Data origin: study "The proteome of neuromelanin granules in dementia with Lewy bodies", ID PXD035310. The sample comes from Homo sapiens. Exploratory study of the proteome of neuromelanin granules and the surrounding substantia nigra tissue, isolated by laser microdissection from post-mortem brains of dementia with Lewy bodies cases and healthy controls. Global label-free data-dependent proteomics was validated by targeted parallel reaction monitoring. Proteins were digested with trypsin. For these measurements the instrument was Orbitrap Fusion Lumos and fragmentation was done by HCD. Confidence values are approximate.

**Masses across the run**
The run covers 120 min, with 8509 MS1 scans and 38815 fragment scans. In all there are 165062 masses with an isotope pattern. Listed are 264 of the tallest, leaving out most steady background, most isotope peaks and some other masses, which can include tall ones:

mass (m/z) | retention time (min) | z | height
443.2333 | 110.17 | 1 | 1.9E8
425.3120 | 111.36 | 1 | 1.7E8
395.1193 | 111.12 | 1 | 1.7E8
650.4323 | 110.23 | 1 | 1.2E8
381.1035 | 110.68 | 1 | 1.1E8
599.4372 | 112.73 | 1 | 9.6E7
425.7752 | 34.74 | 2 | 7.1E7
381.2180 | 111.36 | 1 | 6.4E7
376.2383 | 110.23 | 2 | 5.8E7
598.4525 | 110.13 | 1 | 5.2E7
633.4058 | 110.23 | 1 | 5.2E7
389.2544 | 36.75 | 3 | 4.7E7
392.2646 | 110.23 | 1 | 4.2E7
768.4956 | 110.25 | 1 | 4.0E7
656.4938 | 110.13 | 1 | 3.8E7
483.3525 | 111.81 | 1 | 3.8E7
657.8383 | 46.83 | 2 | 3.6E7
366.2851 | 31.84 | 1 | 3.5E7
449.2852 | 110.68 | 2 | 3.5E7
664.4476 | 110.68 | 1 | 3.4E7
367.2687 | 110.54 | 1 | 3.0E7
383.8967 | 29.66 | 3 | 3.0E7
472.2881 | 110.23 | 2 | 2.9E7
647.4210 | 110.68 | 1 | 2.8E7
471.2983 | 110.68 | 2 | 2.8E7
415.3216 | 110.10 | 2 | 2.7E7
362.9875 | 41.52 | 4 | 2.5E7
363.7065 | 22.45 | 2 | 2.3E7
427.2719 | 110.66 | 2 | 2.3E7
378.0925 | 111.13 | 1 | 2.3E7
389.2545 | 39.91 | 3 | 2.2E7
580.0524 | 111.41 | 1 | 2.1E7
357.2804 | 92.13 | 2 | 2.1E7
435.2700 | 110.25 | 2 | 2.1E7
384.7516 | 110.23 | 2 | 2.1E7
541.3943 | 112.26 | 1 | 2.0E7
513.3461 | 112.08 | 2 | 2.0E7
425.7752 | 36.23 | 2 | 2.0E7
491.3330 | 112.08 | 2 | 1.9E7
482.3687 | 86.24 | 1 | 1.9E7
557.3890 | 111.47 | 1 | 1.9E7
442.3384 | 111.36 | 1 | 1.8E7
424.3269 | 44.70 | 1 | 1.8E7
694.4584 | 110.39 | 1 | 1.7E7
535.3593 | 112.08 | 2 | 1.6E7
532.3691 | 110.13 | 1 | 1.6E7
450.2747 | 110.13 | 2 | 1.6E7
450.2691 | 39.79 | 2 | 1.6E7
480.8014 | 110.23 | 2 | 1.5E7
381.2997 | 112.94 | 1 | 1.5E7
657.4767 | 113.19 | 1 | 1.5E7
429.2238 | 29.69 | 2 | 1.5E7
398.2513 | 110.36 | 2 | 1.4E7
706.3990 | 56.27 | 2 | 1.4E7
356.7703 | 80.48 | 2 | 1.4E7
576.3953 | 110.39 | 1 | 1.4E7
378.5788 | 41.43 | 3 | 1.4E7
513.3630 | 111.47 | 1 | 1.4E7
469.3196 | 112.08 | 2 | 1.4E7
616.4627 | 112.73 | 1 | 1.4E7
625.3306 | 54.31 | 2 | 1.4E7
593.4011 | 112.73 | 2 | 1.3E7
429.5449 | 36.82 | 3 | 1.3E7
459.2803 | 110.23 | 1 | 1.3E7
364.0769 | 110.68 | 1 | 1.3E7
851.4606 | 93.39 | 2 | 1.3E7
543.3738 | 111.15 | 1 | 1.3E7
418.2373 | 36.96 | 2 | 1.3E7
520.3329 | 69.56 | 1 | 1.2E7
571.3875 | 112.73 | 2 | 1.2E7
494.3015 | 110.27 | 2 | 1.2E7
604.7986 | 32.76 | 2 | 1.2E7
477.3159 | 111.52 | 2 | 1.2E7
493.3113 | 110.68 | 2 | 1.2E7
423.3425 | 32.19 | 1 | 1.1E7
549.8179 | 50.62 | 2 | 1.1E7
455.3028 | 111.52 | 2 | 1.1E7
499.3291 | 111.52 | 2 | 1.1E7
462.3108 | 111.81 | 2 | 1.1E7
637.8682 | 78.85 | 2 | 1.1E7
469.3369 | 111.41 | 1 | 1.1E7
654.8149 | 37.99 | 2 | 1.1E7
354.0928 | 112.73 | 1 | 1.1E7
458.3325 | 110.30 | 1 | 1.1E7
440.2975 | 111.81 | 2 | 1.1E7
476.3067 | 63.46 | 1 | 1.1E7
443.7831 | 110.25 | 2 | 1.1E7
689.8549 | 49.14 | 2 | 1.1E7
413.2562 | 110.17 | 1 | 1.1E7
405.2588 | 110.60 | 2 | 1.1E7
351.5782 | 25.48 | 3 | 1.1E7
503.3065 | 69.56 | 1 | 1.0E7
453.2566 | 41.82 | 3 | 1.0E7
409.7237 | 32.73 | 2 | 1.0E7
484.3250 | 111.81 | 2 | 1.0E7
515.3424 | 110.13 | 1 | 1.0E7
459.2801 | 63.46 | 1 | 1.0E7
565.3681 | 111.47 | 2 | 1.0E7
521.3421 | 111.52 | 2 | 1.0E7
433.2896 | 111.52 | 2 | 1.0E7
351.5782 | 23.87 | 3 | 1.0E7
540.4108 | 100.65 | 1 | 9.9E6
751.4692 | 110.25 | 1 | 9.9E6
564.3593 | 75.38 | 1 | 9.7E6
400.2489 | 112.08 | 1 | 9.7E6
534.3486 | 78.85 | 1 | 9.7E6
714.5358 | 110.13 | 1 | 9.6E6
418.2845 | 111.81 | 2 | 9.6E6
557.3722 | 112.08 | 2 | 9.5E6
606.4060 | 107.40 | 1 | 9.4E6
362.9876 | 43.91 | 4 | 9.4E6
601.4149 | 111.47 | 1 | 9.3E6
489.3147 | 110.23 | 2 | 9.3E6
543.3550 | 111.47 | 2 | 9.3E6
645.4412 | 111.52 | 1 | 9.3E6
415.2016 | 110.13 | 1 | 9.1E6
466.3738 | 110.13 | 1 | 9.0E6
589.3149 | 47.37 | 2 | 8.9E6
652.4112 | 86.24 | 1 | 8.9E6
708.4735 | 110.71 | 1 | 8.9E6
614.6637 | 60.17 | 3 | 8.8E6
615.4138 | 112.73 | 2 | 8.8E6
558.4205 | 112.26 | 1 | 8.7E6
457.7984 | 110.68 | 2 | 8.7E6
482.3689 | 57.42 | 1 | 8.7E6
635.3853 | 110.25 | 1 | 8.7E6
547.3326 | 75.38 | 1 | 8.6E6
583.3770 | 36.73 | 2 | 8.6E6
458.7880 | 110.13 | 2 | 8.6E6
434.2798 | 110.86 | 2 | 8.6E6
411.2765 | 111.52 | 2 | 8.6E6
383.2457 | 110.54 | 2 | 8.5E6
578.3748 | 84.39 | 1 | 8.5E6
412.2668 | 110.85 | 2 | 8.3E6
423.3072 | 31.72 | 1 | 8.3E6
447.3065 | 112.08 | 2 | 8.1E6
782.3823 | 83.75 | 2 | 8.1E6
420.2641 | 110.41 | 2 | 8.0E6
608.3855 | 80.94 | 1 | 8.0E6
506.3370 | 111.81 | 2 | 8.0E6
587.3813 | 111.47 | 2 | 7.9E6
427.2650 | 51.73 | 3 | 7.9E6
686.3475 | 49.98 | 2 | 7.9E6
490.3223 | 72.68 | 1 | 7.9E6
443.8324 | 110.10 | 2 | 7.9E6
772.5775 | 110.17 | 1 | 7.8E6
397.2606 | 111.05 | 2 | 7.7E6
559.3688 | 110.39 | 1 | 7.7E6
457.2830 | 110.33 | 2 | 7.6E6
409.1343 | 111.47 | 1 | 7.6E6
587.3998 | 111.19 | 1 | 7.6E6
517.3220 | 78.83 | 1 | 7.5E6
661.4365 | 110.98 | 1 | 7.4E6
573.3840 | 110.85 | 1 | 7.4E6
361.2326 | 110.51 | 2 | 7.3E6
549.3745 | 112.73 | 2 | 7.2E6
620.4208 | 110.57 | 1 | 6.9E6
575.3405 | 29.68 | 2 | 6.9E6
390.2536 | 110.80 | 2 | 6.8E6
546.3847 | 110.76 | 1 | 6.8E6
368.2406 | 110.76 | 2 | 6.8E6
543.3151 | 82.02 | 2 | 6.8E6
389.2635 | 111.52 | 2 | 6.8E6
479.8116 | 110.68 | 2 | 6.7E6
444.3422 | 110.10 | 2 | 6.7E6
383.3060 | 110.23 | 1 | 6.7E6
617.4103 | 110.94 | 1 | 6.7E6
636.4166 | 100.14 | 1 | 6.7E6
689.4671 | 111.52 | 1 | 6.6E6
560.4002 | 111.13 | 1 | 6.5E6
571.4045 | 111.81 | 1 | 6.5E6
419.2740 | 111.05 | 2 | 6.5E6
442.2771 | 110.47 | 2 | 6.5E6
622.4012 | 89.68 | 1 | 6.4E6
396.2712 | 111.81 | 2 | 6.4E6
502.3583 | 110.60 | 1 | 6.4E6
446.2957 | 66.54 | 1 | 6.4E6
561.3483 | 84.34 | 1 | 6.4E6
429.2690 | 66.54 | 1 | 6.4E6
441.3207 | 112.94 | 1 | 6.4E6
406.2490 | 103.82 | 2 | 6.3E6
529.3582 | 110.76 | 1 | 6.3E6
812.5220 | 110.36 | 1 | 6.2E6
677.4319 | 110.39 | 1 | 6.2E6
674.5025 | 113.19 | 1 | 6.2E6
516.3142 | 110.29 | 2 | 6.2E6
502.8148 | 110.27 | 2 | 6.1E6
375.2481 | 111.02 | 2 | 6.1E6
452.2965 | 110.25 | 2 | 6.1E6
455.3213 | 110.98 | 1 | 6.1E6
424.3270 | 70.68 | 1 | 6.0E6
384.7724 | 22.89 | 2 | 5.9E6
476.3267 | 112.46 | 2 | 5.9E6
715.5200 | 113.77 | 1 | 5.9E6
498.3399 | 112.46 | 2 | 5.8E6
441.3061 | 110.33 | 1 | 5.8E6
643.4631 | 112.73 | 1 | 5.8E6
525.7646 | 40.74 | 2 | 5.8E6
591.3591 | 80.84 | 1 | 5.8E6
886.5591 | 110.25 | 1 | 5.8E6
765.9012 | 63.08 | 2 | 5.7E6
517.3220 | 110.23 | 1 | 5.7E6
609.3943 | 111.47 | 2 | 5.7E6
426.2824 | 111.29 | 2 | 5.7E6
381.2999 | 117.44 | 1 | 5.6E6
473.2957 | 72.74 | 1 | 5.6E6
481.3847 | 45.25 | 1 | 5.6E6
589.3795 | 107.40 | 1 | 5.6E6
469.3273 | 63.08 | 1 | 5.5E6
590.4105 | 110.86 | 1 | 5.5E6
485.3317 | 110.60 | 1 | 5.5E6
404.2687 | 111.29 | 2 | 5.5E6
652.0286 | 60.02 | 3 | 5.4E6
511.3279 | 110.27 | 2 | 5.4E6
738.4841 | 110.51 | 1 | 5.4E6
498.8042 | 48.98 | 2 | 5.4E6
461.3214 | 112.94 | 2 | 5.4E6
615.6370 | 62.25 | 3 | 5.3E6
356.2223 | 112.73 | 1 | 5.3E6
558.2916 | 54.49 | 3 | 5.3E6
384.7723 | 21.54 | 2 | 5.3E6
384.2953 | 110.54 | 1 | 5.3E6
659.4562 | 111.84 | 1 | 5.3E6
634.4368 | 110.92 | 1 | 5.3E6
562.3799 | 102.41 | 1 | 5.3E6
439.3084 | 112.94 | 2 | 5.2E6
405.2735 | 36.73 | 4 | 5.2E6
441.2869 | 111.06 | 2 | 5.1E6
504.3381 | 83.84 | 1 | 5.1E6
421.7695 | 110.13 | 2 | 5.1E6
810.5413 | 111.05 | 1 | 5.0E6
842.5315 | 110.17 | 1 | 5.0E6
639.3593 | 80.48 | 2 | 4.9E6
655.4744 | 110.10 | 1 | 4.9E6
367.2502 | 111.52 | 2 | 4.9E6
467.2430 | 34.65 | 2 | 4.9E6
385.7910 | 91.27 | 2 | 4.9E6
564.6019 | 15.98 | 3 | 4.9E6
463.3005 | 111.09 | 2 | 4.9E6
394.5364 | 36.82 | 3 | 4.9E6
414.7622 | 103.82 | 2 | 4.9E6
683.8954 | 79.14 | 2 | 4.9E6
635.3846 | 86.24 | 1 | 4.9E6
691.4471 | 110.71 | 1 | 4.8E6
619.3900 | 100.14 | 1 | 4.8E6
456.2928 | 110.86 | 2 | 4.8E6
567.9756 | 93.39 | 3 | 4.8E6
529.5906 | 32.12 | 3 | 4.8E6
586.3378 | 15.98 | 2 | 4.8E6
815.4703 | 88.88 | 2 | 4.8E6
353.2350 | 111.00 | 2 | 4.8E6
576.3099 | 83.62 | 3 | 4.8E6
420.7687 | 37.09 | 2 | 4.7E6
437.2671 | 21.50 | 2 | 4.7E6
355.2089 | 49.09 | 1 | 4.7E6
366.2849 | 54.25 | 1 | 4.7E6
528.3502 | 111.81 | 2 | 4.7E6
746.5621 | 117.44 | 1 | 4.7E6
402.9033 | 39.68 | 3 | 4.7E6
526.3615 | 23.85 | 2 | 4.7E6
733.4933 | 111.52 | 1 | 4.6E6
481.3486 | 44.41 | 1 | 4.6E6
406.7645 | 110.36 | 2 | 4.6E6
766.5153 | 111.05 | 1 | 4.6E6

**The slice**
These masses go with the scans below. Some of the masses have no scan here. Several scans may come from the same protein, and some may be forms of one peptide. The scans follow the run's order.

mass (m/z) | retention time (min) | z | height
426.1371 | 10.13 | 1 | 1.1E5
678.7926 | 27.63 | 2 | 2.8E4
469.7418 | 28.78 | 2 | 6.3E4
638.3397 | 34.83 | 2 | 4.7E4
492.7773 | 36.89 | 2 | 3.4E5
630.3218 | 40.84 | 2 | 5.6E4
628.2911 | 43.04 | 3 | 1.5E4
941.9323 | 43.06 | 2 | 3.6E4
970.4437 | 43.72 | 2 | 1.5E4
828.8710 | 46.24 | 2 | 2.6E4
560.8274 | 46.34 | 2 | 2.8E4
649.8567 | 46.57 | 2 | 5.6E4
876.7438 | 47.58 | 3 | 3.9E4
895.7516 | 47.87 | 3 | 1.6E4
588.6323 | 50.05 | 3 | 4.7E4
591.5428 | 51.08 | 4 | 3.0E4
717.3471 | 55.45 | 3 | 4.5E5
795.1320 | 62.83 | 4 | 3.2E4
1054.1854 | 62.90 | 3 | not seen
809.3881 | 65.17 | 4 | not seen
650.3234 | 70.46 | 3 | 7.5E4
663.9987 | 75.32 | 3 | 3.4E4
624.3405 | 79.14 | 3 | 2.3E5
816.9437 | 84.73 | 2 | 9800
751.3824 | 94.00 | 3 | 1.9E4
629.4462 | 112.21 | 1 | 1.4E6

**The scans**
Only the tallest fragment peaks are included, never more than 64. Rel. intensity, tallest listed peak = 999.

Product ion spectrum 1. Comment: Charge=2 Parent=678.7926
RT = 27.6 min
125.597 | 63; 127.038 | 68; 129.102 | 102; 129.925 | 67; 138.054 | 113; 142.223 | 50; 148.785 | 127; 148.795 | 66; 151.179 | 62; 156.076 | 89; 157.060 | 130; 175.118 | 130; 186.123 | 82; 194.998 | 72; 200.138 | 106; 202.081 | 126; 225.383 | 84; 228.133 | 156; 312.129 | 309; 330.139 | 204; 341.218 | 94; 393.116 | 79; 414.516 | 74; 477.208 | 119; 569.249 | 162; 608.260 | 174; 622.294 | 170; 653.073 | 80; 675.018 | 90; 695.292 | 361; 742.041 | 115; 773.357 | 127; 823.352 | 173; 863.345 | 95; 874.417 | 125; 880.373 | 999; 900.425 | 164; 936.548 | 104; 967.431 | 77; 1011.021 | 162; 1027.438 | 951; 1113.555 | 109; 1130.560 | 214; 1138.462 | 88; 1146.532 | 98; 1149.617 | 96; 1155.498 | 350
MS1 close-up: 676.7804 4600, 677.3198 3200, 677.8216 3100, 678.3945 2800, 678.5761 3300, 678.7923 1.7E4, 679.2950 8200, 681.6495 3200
Peptide candidates:
- (+57.02)-GSQFGQSC(+57.02)C(+57.02)LR: 70%
Marked peaks: y1 175.118; b2 202.081; b3-18 312.129; b3 330.139; b4 477.208; y9-18(2+) 569.249; y4 608.260; y5 695.292; y6 823.352; y7-17 863.345; y7 880.373; y8 1027.438; y9-17 1138.462; y9 1155.498

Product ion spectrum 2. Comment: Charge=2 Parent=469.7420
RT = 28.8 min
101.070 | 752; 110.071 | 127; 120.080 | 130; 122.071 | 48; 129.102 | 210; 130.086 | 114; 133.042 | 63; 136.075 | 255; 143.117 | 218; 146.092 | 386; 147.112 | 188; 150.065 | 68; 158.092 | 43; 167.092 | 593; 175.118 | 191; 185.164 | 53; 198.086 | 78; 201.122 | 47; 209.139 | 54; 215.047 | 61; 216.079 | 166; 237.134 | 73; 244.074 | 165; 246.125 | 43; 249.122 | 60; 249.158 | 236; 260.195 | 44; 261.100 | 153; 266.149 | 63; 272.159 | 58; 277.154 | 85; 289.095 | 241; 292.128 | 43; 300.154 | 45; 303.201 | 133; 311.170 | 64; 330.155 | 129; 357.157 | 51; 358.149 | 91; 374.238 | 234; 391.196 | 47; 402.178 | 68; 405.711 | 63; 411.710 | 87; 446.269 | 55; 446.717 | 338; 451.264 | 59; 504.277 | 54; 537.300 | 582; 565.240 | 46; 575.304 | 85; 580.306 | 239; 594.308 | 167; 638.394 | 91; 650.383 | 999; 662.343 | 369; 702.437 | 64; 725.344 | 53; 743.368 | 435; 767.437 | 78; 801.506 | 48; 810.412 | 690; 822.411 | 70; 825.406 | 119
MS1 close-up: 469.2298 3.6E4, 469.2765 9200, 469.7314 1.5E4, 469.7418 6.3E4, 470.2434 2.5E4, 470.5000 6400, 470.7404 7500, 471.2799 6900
Peptide candidates:
- (+57.02)-AC(+57.02)LYAGVK: 90%
Marked peaks: a1 101.070; y1-18 129.102; y1-17 130.086; imm C(cam) 133.042; imm Y 136.075; y1 147.112; int. LY-28 249.158; a2 261.100; int. LY 277.154; b2 289.095; int. YAG 292.128; y3 303.201; y4 374.238; int. YAGV 391.196; b3 402.178; y7(2+) 405.711; y5 537.300; b4 565.240; y6 650.383; y7 810.412

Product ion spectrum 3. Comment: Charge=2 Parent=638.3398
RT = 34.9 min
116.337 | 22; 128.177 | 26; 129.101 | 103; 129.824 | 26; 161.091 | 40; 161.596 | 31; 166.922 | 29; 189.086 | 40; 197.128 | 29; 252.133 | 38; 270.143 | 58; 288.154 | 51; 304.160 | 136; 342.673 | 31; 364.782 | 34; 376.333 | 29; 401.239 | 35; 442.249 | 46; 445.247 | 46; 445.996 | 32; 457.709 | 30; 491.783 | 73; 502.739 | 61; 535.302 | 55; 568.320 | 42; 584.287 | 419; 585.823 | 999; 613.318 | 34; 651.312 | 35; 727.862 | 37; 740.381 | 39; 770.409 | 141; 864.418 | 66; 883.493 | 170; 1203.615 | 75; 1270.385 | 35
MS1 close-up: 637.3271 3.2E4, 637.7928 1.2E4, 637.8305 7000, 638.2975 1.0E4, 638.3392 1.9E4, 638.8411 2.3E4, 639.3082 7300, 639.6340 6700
Peptide candidates: not identified

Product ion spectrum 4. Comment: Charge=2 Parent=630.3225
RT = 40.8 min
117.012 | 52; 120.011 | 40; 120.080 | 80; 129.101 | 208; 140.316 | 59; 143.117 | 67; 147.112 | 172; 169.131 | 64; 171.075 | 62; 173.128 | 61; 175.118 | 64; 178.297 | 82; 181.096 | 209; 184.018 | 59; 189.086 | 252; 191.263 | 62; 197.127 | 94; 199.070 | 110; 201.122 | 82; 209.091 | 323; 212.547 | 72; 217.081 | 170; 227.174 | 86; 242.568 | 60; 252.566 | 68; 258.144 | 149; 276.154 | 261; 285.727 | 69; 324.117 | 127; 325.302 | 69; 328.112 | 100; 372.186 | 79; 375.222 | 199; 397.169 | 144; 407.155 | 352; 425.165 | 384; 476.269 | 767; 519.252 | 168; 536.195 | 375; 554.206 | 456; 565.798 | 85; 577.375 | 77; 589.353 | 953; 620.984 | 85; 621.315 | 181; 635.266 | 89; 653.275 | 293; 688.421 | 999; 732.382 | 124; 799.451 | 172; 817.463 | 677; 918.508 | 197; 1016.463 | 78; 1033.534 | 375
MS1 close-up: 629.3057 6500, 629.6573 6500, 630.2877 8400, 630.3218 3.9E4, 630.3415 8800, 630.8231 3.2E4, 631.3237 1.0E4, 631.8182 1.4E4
Peptide candidates:
- EPDTEVITVEK: 99%
Marked peaks: y1-18 129.101; y1 147.112; int. TV-28 173.128; int. DT-28 189.086; int. DT-18 199.070; int. TV 201.122; b2-18 209.091; int. DT 217.081; y2-18 258.144; y2 276.154; b3-18 324.117; y3 375.222; b4-18 425.165; y4 476.269; b5-18 554.206; y10(2+) 565.798; y5 589.353; parent-18(2+) 621.315; b6-18 653.275; y6 688.421; y7-18 799.451; y7 817.463; y8 918.508; y9 1033.534

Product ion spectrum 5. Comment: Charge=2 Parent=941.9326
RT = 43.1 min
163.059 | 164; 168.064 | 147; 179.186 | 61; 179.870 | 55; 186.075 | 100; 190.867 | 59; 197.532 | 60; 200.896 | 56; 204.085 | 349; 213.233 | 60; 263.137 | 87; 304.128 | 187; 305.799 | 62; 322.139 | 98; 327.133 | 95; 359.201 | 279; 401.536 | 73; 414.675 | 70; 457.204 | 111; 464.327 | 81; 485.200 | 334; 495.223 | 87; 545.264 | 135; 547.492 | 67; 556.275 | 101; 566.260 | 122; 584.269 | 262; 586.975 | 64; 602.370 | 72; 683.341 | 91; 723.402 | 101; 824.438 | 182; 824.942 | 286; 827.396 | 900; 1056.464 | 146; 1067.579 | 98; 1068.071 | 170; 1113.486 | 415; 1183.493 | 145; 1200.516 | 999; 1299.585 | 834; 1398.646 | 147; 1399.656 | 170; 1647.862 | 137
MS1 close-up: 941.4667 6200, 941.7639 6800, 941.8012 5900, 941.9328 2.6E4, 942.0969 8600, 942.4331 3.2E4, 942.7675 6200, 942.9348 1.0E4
Peptide candidates:
- ASYYVVSGNDPANGEPSR: 99%
Marked peaks: int. YV 263.137; b3-18 304.128; b3 322.139; int. YY 327.133; y3 359.201; a4 457.204; b4 485.200; y5 545.264; a5 556.275; b5-18 566.260; b5 584.269; b6 683.341; b8 827.396; b10 1056.464; y11 1113.486; y12-17 1183.493; y12 1200.516; y13 1299.585; y14 1398.646; y14+i 1399.656

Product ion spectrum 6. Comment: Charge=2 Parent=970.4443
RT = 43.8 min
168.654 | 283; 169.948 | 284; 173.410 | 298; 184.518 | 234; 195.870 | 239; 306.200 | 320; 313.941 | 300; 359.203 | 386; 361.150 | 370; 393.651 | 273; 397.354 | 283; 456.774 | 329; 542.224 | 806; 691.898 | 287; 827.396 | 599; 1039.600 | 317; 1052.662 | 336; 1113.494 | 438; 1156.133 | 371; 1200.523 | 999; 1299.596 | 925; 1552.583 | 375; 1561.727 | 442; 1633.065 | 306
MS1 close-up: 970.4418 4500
Peptide candidates:
- (+57.02)-ASYYVVSGNDPANGEPSR: 30%
Marked peaks: y3 359.203; b3-18 361.150; b4 542.224; b7 827.396; b10 1113.494; y12 1200.523; y13 1299.596; y15 1561.727

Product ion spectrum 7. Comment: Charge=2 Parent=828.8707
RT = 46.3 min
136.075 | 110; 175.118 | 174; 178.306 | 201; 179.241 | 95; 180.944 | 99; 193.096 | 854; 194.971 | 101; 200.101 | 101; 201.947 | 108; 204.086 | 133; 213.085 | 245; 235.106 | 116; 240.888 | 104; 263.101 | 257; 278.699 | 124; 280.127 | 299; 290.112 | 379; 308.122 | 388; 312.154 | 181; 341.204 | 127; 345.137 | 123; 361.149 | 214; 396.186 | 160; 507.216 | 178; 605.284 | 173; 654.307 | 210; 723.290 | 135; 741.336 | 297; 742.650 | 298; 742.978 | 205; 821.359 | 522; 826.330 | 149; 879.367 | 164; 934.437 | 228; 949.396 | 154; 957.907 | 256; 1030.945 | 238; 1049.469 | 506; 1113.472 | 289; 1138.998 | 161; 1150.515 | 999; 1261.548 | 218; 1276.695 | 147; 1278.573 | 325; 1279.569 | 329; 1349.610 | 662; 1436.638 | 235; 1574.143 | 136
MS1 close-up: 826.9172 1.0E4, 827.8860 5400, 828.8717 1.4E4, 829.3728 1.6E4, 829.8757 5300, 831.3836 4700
Peptide candidates:
- (+57.02)-YSAQTDITDDSLDR: 85%
Marked peaks: imm Y 136.075; y1 175.118; a1 193.096; int. AQ 200.101; a2 280.127; b2-18 290.112; b2 308.122; int. QTD 345.137; b3-18 361.149; b4 507.216; y5 605.284; b6 723.290; y7 821.359; y8 934.437; y9 1049.469; y10 1150.515; y11-17 1261.548; y11 1278.573; y11+i 1279.569; y12 1349.610; y13 1436.638

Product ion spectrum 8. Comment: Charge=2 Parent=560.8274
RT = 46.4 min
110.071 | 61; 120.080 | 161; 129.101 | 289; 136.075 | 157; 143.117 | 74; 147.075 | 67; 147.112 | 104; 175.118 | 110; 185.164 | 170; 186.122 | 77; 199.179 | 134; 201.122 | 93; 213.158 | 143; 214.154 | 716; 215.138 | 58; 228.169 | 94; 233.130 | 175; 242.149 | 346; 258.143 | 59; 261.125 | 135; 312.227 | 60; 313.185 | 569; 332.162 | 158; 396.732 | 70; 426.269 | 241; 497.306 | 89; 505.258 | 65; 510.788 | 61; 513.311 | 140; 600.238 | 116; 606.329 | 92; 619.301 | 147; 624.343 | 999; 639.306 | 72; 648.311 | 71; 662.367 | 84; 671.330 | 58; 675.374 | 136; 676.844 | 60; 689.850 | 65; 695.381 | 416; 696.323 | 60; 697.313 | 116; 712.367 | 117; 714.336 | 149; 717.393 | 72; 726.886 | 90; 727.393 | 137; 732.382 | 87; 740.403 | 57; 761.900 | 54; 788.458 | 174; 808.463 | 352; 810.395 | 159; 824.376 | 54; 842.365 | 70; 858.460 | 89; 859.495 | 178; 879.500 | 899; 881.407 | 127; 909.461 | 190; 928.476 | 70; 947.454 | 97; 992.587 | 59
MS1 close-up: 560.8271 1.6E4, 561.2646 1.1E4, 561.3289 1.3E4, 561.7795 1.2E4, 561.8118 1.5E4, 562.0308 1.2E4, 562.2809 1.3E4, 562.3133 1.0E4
Peptide candidates:
- (+57.02)-ALALAPGPPTR: 85%
Marked peaks: y1 175.118; a2 214.154; b2 242.149; b3 313.185; b4 426.269; b5 497.306; y6-18 606.329; y6 624.343; y7 695.381; y8 808.463; y9 879.500; y10 992.587

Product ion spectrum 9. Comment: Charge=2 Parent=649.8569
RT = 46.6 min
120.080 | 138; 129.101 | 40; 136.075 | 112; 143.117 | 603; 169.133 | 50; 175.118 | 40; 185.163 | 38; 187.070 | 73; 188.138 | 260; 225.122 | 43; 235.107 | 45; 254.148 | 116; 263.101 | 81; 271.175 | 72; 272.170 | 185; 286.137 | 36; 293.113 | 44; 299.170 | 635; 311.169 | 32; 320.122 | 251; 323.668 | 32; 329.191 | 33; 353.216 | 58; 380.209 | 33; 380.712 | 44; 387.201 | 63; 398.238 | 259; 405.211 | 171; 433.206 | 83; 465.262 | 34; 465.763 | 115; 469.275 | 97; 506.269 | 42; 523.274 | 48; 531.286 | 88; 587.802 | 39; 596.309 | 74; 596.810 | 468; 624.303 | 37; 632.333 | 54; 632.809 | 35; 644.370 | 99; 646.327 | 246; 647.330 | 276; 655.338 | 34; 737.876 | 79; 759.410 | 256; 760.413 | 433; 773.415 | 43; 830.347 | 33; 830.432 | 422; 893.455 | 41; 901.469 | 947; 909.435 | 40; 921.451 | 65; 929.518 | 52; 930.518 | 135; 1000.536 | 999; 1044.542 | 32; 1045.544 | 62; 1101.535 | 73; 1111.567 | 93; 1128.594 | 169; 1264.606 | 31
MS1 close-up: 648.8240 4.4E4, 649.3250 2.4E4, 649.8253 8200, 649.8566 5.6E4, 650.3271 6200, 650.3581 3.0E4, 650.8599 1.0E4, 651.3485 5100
Peptide candidates:
- (+57.02)-LQVAGEITTGPR: 85%
Marked peaks: a1 143.117; y1 175.118; int. GE 187.070; a2 271.175; y2 272.170; b2 299.170; y3 329.191; b3 398.238; b4 469.275; y5 531.286; y6 644.370; b6 655.338; y7 773.415; y8 830.432; y9 901.469; y10 1000.536; y11-17 1111.567; y11 1128.594

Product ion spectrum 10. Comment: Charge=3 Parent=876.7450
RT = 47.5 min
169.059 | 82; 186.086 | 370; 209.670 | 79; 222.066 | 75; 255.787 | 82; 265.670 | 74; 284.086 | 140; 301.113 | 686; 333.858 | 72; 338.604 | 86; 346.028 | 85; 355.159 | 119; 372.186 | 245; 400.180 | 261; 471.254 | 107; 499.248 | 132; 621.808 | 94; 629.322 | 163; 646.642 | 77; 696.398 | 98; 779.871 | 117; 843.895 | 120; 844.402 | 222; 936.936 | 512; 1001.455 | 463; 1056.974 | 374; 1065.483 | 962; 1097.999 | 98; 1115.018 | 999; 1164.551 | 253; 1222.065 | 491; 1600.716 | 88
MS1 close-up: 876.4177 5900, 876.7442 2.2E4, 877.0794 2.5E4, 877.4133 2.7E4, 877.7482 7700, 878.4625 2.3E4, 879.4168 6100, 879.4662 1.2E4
Peptide candidates:
- GQDVVQEWQETSPTREEPAGEQK: 90%
Marked peaks: b2-17 169.059; b2 186.086; b3-17 284.086; b3 301.113; int. EPAG 355.159; a4 372.186; b4 400.180; a5 471.254; b5 499.248; y6 629.322; y14(2+) 779.871; y15(2+) 843.895; y15(2+)+i 844.402; y16(2+) 936.936; y17(2+) 1001.455; y18-17(2+) 1056.974; y18(2+) 1065.483; y19(2+) 1115.018; y20(2+) 1164.551; y21(2+) 1222.065

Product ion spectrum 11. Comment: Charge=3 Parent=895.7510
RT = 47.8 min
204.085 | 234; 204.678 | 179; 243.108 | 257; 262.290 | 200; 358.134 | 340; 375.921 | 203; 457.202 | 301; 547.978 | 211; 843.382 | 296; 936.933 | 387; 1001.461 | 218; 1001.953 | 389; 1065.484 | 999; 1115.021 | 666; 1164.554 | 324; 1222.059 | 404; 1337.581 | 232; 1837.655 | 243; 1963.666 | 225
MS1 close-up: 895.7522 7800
Peptide candidates: unassigned

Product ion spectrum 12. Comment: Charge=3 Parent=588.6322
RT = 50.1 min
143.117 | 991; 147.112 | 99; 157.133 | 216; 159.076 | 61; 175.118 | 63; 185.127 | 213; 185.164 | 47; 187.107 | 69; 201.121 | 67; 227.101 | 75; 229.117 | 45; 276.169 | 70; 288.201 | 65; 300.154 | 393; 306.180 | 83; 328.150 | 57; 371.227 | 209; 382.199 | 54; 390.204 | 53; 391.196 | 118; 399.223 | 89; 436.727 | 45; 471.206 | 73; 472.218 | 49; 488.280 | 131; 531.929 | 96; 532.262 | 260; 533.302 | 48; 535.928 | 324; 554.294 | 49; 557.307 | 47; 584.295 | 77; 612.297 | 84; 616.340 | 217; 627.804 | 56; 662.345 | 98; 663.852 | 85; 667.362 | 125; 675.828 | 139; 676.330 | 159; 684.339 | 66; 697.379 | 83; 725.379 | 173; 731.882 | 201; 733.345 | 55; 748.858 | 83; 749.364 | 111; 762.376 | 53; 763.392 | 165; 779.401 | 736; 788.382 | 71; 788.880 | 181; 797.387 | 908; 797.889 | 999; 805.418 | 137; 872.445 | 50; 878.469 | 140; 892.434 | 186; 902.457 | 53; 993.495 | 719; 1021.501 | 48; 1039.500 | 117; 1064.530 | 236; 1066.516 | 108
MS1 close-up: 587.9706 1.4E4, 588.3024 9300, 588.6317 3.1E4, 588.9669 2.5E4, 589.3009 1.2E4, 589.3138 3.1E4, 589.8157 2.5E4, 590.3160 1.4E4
Peptide candidates:
- (+57.02)-LPETNLFETEETRK: 90%
Marked peaks: a1 143.117; y1 147.112; int. PET 328.150; y6(2+) 382.199; int. LFE 390.204; y13(3+) 531.929; y4 533.302; b5 612.297; y5 662.345; y11-17(2+) 675.828; y11-17(2+)+i 676.330; y11(2+) 684.339; b6 725.379; y12(2+) 748.858; y12(2+)+i 749.364; y6 763.392; y13-18(2+) 788.382; y13-17(2+) 788.880; y13(2+) 797.387; y13(2+)+i 797.889; b7 872.445; y7 892.434; y8 1039.500

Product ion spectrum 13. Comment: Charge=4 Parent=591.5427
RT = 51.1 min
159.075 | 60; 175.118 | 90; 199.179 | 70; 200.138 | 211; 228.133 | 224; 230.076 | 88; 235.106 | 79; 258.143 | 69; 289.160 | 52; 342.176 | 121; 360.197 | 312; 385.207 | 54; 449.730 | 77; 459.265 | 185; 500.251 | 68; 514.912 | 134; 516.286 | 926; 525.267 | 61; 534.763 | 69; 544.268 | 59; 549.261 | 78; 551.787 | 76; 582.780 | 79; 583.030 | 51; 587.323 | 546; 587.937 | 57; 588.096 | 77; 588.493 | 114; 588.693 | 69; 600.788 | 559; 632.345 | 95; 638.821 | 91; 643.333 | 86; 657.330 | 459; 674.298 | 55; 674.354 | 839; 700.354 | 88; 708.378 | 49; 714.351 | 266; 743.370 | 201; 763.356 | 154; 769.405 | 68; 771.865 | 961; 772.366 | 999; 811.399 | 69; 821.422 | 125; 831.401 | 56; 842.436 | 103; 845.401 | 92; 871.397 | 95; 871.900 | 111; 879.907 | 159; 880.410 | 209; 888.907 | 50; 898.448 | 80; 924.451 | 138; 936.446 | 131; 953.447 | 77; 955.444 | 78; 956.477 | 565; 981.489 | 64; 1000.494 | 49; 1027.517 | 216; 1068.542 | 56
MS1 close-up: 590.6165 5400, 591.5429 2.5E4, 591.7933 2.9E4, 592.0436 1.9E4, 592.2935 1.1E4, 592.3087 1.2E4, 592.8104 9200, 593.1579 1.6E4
Peptide candidates:
- (+57.02)-RLTGFHETSNINDFSAGVANR: 25%
- RLTGFH(+57.02)ETSNINDFSAGVANR: 10%
Marked peaks (first sequence): int. TG 159.075; y1 175.118; int. NI-28 200.138; int. NI 228.133; int. ND 230.076; int. FS 235.106; y2 289.160; int. NIN 342.176; y3 360.197; b6(2+) 385.207; b7(2+) 449.730; y4 459.265; b8(2+) 500.251; b13(3+) 514.912; y5 516.286; b9-18(2+) 534.763; y6 587.323; b10(2+) 600.788; b5 632.345; b11(2+) 657.330; y7 674.354; b12(2+) 714.351; b13-17(2+) 763.356; b6 769.405; b13(2+) 771.865; b13(2+)+i 772.366; y8 821.422; b14(2+) 845.401; b15-18(2+) 879.907; b15-18(2+)+i 880.410; b15(2+) 888.907; b7 898.448; y9 936.446; b8-18 981.489

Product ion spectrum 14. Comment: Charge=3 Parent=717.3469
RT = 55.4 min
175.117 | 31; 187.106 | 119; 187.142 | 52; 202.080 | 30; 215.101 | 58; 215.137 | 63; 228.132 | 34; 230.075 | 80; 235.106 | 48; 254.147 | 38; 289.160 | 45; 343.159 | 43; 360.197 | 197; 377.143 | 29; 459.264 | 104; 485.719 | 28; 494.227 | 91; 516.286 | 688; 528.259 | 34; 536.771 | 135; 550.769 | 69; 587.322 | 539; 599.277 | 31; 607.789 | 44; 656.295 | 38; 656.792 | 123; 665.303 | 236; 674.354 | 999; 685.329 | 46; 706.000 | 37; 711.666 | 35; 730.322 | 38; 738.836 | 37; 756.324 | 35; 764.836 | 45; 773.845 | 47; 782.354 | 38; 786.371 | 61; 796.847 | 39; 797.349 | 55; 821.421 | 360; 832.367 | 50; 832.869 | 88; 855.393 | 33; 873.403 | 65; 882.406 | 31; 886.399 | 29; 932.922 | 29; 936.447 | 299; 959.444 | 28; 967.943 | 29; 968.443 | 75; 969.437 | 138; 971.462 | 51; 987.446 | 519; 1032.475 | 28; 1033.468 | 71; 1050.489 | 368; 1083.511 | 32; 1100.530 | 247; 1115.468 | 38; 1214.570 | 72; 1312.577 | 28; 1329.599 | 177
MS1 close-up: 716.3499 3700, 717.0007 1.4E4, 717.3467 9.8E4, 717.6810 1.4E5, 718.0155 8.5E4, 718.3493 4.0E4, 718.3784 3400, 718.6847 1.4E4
Peptide candidates:
- LTGFHETSNINDFSAGVANR: 99%
Marked peaks: y1 175.117; a2 187.142; int. SN 202.080; b2 215.137; int. NI 228.132; int. ND 230.075; int. FS 235.106; b3-18 254.147; y2 289.160; int. IND 343.159; y3 360.197; int. NDF 377.143; y4 459.264; b9(2+) 494.227; y5 516.286; b10(2+) 550.769; y6 587.322; b11-17(2+) 599.277; b11(2+) 607.789; b12-18(2+) 656.295; b12-17(2+) 656.792; b12(2+) 665.303; y7 674.354; b6 685.329; parent-17(3+) 711.666; b13-17(2+) 730.322; b13(2+) 738.836; b14-17(2+) 773.845; b14(2+) 782.354; b7 786.371; y8 821.421; b8-18 855.393; b8 873.403; y9 936.447; y18-18(2+) 959.444; y18(2+) 968.443; b9-18 969.437; b9 987.446; y10-18 1032.475; y10-17 1033.468; y10 1050.489; b10-17 1083.511; b10 1100.530; b11 1214.570; b12-17 1312.577; b12 1329.599

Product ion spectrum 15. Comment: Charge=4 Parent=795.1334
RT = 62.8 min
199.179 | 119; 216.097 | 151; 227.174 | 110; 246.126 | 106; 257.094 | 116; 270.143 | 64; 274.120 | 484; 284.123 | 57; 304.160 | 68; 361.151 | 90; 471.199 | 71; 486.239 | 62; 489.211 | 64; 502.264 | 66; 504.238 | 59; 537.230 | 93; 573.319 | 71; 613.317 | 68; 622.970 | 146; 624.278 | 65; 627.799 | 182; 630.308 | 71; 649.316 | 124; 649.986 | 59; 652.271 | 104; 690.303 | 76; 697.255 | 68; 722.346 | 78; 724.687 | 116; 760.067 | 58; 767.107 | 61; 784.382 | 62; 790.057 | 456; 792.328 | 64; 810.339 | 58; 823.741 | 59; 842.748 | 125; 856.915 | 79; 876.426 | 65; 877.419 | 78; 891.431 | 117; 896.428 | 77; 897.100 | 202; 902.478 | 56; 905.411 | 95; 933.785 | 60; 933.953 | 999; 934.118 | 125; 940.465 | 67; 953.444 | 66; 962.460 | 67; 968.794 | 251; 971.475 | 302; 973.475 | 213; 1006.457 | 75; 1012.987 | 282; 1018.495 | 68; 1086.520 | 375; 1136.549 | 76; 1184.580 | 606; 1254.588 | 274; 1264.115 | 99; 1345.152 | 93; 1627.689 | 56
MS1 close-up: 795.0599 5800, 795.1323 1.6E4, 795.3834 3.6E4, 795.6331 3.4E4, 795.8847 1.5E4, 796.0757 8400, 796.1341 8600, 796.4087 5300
Peptide candidates:
- LC(+57.02)SQYGTPVFSAPGHALHPGEPALGEAEER: 99%
Marked peaks: int. SQ 216.097; a2 246.126; b2 274.120; int. PGE 284.123; y2 304.160; b3 361.151; b4-18 471.199; y9(2+) 486.239; b4 489.211; int. PVFSA 502.264; y4 504.238; int. PGHALH 613.317; y18(3+) 622.970; a5 624.278; y12(2+) 627.799; b5 652.271; y6 690.303; y21(3+) 724.687; y23(3+) 790.057; b7-18 792.328; b7 810.339; y24(3+) 823.741; y25(3+) 842.748; y16(2+) 856.915; y17-18(2+) 876.426; y26(3+) 897.100; y18(2+) 933.953; b18-18(2+) 953.444; b18(2+) 962.460; y28(3+) 968.794; y9 971.475; b9 1006.457; y20(2+) 1012.987; y21(2+) 1086.520; y23(2+) 1184.580; y12 1254.588; b25-18(2+) 1264.115; y26(2+) 1345.152

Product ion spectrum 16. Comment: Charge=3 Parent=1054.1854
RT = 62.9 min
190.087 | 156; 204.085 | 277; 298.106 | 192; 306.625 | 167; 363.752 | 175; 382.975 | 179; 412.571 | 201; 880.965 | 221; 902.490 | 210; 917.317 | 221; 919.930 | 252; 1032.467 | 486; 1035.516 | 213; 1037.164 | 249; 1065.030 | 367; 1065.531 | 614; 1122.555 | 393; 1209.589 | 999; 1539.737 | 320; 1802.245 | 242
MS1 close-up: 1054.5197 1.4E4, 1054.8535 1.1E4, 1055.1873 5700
Peptide candidates: unassigned

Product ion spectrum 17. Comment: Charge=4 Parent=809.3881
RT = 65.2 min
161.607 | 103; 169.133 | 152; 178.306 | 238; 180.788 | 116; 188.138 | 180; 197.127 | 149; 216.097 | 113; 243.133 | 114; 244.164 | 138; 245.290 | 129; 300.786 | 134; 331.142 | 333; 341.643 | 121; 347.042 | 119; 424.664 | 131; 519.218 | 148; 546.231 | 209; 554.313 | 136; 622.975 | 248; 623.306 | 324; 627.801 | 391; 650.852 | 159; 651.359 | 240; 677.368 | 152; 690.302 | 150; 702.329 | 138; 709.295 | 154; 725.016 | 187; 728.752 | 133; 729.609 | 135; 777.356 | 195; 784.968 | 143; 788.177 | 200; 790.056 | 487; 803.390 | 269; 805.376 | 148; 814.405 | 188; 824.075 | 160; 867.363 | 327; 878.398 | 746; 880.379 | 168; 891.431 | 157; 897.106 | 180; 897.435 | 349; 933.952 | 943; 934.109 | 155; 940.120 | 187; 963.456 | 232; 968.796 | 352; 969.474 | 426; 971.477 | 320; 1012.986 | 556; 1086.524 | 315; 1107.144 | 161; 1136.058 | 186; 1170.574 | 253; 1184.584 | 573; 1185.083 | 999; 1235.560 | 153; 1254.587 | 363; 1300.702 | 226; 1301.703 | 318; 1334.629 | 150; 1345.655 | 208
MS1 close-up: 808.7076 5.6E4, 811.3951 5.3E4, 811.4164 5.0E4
Peptide candidates:
- (+57.02)-LC(+57.02)SQYGTPVFSAPGHALHPGEPALGEAEER: 35%
Marked peaks: int. PV-28 169.133; int. PV 197.127; int. SQ 216.097; b2 331.142; b4 546.231; y18(3+) 622.975; y18(3+)+i 623.306; y12(2+) 627.801; y6 690.302; b5 709.295; y23(3+) 790.056; y7 803.390; b7 867.363; y26(3+) 897.106; y26(3+)+i 897.435; y18(2+) 933.952; y28(3+) 968.796; y19(2+) 969.474; y9 971.477; y20(2+) 1012.986; y21(2+) 1086.524; y22(2+) 1136.058; y23(2+) 1184.584; y23(2+)+i 1185.083; y12 1254.587

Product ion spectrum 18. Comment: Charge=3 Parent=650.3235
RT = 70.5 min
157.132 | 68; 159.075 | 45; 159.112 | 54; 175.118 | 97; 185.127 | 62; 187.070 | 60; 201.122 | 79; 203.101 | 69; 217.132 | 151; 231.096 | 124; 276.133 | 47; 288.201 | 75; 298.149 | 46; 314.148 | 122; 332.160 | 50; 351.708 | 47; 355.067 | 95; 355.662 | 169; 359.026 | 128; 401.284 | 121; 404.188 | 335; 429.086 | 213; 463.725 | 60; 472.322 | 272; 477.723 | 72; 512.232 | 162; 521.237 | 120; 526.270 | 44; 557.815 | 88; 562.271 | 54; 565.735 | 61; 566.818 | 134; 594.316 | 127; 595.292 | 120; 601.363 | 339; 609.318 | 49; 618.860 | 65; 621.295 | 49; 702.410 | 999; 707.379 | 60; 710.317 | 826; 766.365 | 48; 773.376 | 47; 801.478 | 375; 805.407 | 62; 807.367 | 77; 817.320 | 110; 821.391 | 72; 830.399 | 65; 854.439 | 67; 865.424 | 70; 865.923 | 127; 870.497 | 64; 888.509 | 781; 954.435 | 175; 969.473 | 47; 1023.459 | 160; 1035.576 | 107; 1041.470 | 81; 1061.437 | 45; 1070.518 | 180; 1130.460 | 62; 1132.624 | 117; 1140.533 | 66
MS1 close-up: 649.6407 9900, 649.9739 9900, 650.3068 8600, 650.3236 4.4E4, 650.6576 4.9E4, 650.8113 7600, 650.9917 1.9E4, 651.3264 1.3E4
Peptide candidates:
- RP(+15.99)SANC(+57.02)DPFSVTEALIR: 55%
Marked peaks: int. AL-28 157.132; int. SA 159.075; y1 175.118; int. AL 185.127; int. VT 201.122; int. TE-28 203.101; int. TE 231.096; y2 288.201; int. PFS-18 314.148; int. PFS 332.160; y6(2+) 351.708; y3 401.284; y4 472.322; y10-18(2+) 557.815; b10-18(2+) 565.735; y10(2+) 566.818; y5 601.363; y6 702.410; y7 801.478; b7 817.320; y8-18 870.497; y8 888.509; y9 1035.576; b9 1061.437; b10-18 1130.460; y10 1132.624

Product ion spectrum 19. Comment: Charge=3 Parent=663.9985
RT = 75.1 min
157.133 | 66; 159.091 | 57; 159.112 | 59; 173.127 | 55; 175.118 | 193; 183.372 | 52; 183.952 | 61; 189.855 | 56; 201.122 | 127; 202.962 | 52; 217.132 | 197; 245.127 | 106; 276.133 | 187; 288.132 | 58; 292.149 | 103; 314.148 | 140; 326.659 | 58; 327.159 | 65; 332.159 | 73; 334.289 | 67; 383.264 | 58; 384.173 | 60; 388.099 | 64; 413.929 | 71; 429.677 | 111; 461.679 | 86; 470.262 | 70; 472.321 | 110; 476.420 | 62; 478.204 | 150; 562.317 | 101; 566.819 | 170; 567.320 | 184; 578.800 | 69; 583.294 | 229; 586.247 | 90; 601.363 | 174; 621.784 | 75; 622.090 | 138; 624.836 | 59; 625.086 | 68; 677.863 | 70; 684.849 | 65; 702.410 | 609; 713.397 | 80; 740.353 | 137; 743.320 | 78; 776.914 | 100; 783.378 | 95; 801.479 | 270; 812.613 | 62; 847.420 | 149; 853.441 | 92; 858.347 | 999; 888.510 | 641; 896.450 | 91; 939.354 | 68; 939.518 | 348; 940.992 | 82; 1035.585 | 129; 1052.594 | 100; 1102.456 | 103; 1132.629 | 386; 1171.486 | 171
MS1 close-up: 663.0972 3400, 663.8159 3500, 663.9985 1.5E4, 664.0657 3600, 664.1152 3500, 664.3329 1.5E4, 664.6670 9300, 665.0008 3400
Peptide candidates:
- (+57.02)-RPSANC(+57.02)DPFSVTEALIR: 65%
Marked peaks: int. VT-28 173.127; y1 175.118; int. VT 201.122; int. PF-28 217.132; int. PF 245.127; b5(2+) 292.149; int. PFS-18 314.148; int. PFS 332.159; b7(2+) 429.677; y4 472.321; b8(2+) 478.204; y10(2+) 566.819; y10(2+)+i 567.320; b5 583.294; b10-18(2+) 586.247; y5 601.363; y6 702.410; b6 743.320; y7 801.479; b7 858.347; y8 888.510; y9 1035.585; y10 1132.629; b10-18 1171.486

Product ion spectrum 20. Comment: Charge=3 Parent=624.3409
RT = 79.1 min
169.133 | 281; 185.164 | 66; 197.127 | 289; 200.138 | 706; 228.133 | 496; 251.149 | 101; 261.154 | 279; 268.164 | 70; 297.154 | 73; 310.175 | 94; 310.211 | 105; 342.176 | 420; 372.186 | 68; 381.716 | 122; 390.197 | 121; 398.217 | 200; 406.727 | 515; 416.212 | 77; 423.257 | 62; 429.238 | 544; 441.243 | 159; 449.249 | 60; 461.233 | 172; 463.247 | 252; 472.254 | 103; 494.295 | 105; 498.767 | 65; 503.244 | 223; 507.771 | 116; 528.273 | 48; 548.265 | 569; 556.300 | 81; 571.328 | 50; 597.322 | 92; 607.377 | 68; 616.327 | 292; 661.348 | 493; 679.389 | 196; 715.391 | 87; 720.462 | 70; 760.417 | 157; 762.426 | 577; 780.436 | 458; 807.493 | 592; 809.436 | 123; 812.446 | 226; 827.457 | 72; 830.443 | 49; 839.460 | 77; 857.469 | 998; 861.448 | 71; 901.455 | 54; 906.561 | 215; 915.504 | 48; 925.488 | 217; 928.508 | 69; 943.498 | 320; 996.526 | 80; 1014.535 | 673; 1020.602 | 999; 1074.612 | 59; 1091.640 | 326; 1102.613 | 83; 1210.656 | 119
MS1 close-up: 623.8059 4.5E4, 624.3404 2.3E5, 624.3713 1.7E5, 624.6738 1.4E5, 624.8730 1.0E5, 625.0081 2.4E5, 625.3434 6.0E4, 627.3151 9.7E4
Peptide candidates:
- MNLLPNIESPVTRQEK via the M+2 peak: 40%
Marked peaks: y7(2+) 429.238; b4 472.254; y9-18(2+) 528.273; y5 661.348; y6 760.417; y14(2+) 812.446; y7-18 839.460; y7 857.469

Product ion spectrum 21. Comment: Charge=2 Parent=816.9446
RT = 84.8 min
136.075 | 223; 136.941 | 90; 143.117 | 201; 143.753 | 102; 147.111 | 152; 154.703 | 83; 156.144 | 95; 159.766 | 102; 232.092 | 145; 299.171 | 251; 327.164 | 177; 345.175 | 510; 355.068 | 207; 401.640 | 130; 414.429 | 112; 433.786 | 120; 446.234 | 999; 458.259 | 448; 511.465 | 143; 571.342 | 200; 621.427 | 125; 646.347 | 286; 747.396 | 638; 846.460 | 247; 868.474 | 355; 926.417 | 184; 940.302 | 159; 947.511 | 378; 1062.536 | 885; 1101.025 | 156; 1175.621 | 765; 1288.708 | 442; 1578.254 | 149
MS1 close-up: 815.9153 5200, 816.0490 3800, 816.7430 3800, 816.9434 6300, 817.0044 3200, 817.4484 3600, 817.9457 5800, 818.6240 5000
Peptide candidates:
- (+57.02)-SSLLLDTVTSIPSSR: 70%
Marked peaks: b2 232.092; b3-18 327.164; b3 345.175; y4 446.234; b4 458.259; b5 571.342; y6 646.347; y7 747.396; y8 846.460; b8-18 868.474; y9 947.511; y10 1062.536; y11 1175.621; y12 1288.708

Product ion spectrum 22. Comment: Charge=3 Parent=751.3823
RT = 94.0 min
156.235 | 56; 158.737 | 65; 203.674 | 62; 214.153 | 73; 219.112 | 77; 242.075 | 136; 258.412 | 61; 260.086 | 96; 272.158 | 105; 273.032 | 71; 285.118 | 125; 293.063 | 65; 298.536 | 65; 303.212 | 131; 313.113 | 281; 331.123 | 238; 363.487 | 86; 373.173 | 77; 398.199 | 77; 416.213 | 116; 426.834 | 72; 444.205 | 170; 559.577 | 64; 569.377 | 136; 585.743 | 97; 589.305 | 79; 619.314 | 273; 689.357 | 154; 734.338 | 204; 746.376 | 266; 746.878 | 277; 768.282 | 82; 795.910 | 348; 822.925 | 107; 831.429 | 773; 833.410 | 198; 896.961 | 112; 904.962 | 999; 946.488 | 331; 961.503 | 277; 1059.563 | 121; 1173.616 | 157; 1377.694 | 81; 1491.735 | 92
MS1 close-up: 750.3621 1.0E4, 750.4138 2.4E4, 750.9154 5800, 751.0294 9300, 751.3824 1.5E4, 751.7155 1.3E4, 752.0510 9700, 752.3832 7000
Peptide candidates:
- GDSALFAVNGFNILVDGGSDRK: 99%
Marked peaks: int. FA 219.112; b3-18 242.075; b3 260.086; int. SAL 272.158; y2 303.212; b4-18 313.113; b4 331.123; a5 416.213; b5 444.205; y6 619.314; y13(2+) 689.357; y7 734.338; y14(2+) 746.376; y14(2+)+i 746.878; y15(2+) 795.910; y16(2+) 831.429; y8 833.410; y17(2+) 904.962; y9 946.488; y18(2+) 961.503; y10 1059.563; y11 1173.616; y13 1377.694; y14 1491.735

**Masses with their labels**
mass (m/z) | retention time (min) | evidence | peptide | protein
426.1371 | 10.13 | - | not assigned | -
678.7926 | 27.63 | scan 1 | (+57.02)-GSQFGQSC(+57.02)C(+57.02)LR (uncertain) | EPRS1, if the peptide is right
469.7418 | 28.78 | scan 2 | (+57.02)-AC(+57.02)LYAGVK | GLUL
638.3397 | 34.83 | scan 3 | not assigned | -
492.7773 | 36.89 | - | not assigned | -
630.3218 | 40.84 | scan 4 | EPDTEVITVEK | BCL2L13
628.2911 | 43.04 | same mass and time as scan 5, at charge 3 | ASYYVVSGNDPANGEPSR | MAP1A
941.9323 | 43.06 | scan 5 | ASYYVVSGNDPANGEPSR | MAP1A
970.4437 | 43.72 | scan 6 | (+57.02)-ASYYVVSGNDPANGEPSR (only a guess) | MAP1A, if the peptide is right
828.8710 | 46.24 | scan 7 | (+57.02)-YSAQTDITDDSLDR | MAP1A
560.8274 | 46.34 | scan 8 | (+57.02)-ALALAPGPPTR | MAP1A
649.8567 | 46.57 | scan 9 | (+57.02)-LQVAGEITTGPR | SLC25A12 (or a close relative)
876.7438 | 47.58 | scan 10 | GQDVVQEWQETSPTREEPAGEQK | MAP1A
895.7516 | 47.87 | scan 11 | not assigned | -
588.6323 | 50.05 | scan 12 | (+57.02)-LPETNLFETEETRK | KARS1
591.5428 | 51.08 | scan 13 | (+57.02)-RLTGFHETSNINDFSAGVANR (only a guess) | GLUL, if the peptide is right
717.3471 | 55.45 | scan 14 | LTGFHETSNINDFSAGVANR | GLUL
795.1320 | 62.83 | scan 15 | LC(+57.02)SQYGTPVFSAPGHALHPGEPALGEAEER | MAP1A
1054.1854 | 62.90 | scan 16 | not assigned | -
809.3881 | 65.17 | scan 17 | (+57.02)-LC(+57.02)SQYGTPVFSAPGHALHPGEPALGEAEER (only a guess) | MAP1A, if the peptide is right
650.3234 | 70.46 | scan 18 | RP(+15.99)SANC(+57.02)DPFSVTEALIR (uncertain) | GLUL, if the peptide is right
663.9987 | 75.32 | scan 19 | (+57.02)-RPSANC(+57.02)DPFSVTEALIR (uncertain) | GLUL, if the peptide is right
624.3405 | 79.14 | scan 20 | MNLLPNIESPVTRQEK via the M+2 peak (only a guess) | PSMC3, if the peptide is right
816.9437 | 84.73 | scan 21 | (+57.02)-SSLLLDTVTSIPSSR (uncertain) | MAP1A, if the peptide is right
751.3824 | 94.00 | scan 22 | GDSALFAVNGFNILVDGGSDRK | MAP1A
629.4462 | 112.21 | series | likely a PEG-type polymer or detergent, one of a series 44.026 Da apart in neutral mass | -

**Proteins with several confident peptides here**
- Scans 2 and 14: 2 peptides of Glutamine synthetase (GLUL, P15104). These scans cover residues 182-189 and 300-319 of its 373 residues. Scans 13, 18 and 19 may belong here too.
- Scans 5, 7, 8, 10, 15 and 22: 6 peptides of Microtubule-associated protein 1A (MAP1A, P78559). These scans cover residues 48-69, 954-983, 1273-1286, 1643-1665, 2201-2211 and 2717-2734 of its 2803 residues. Scans 6, 17 and 21 may belong here too.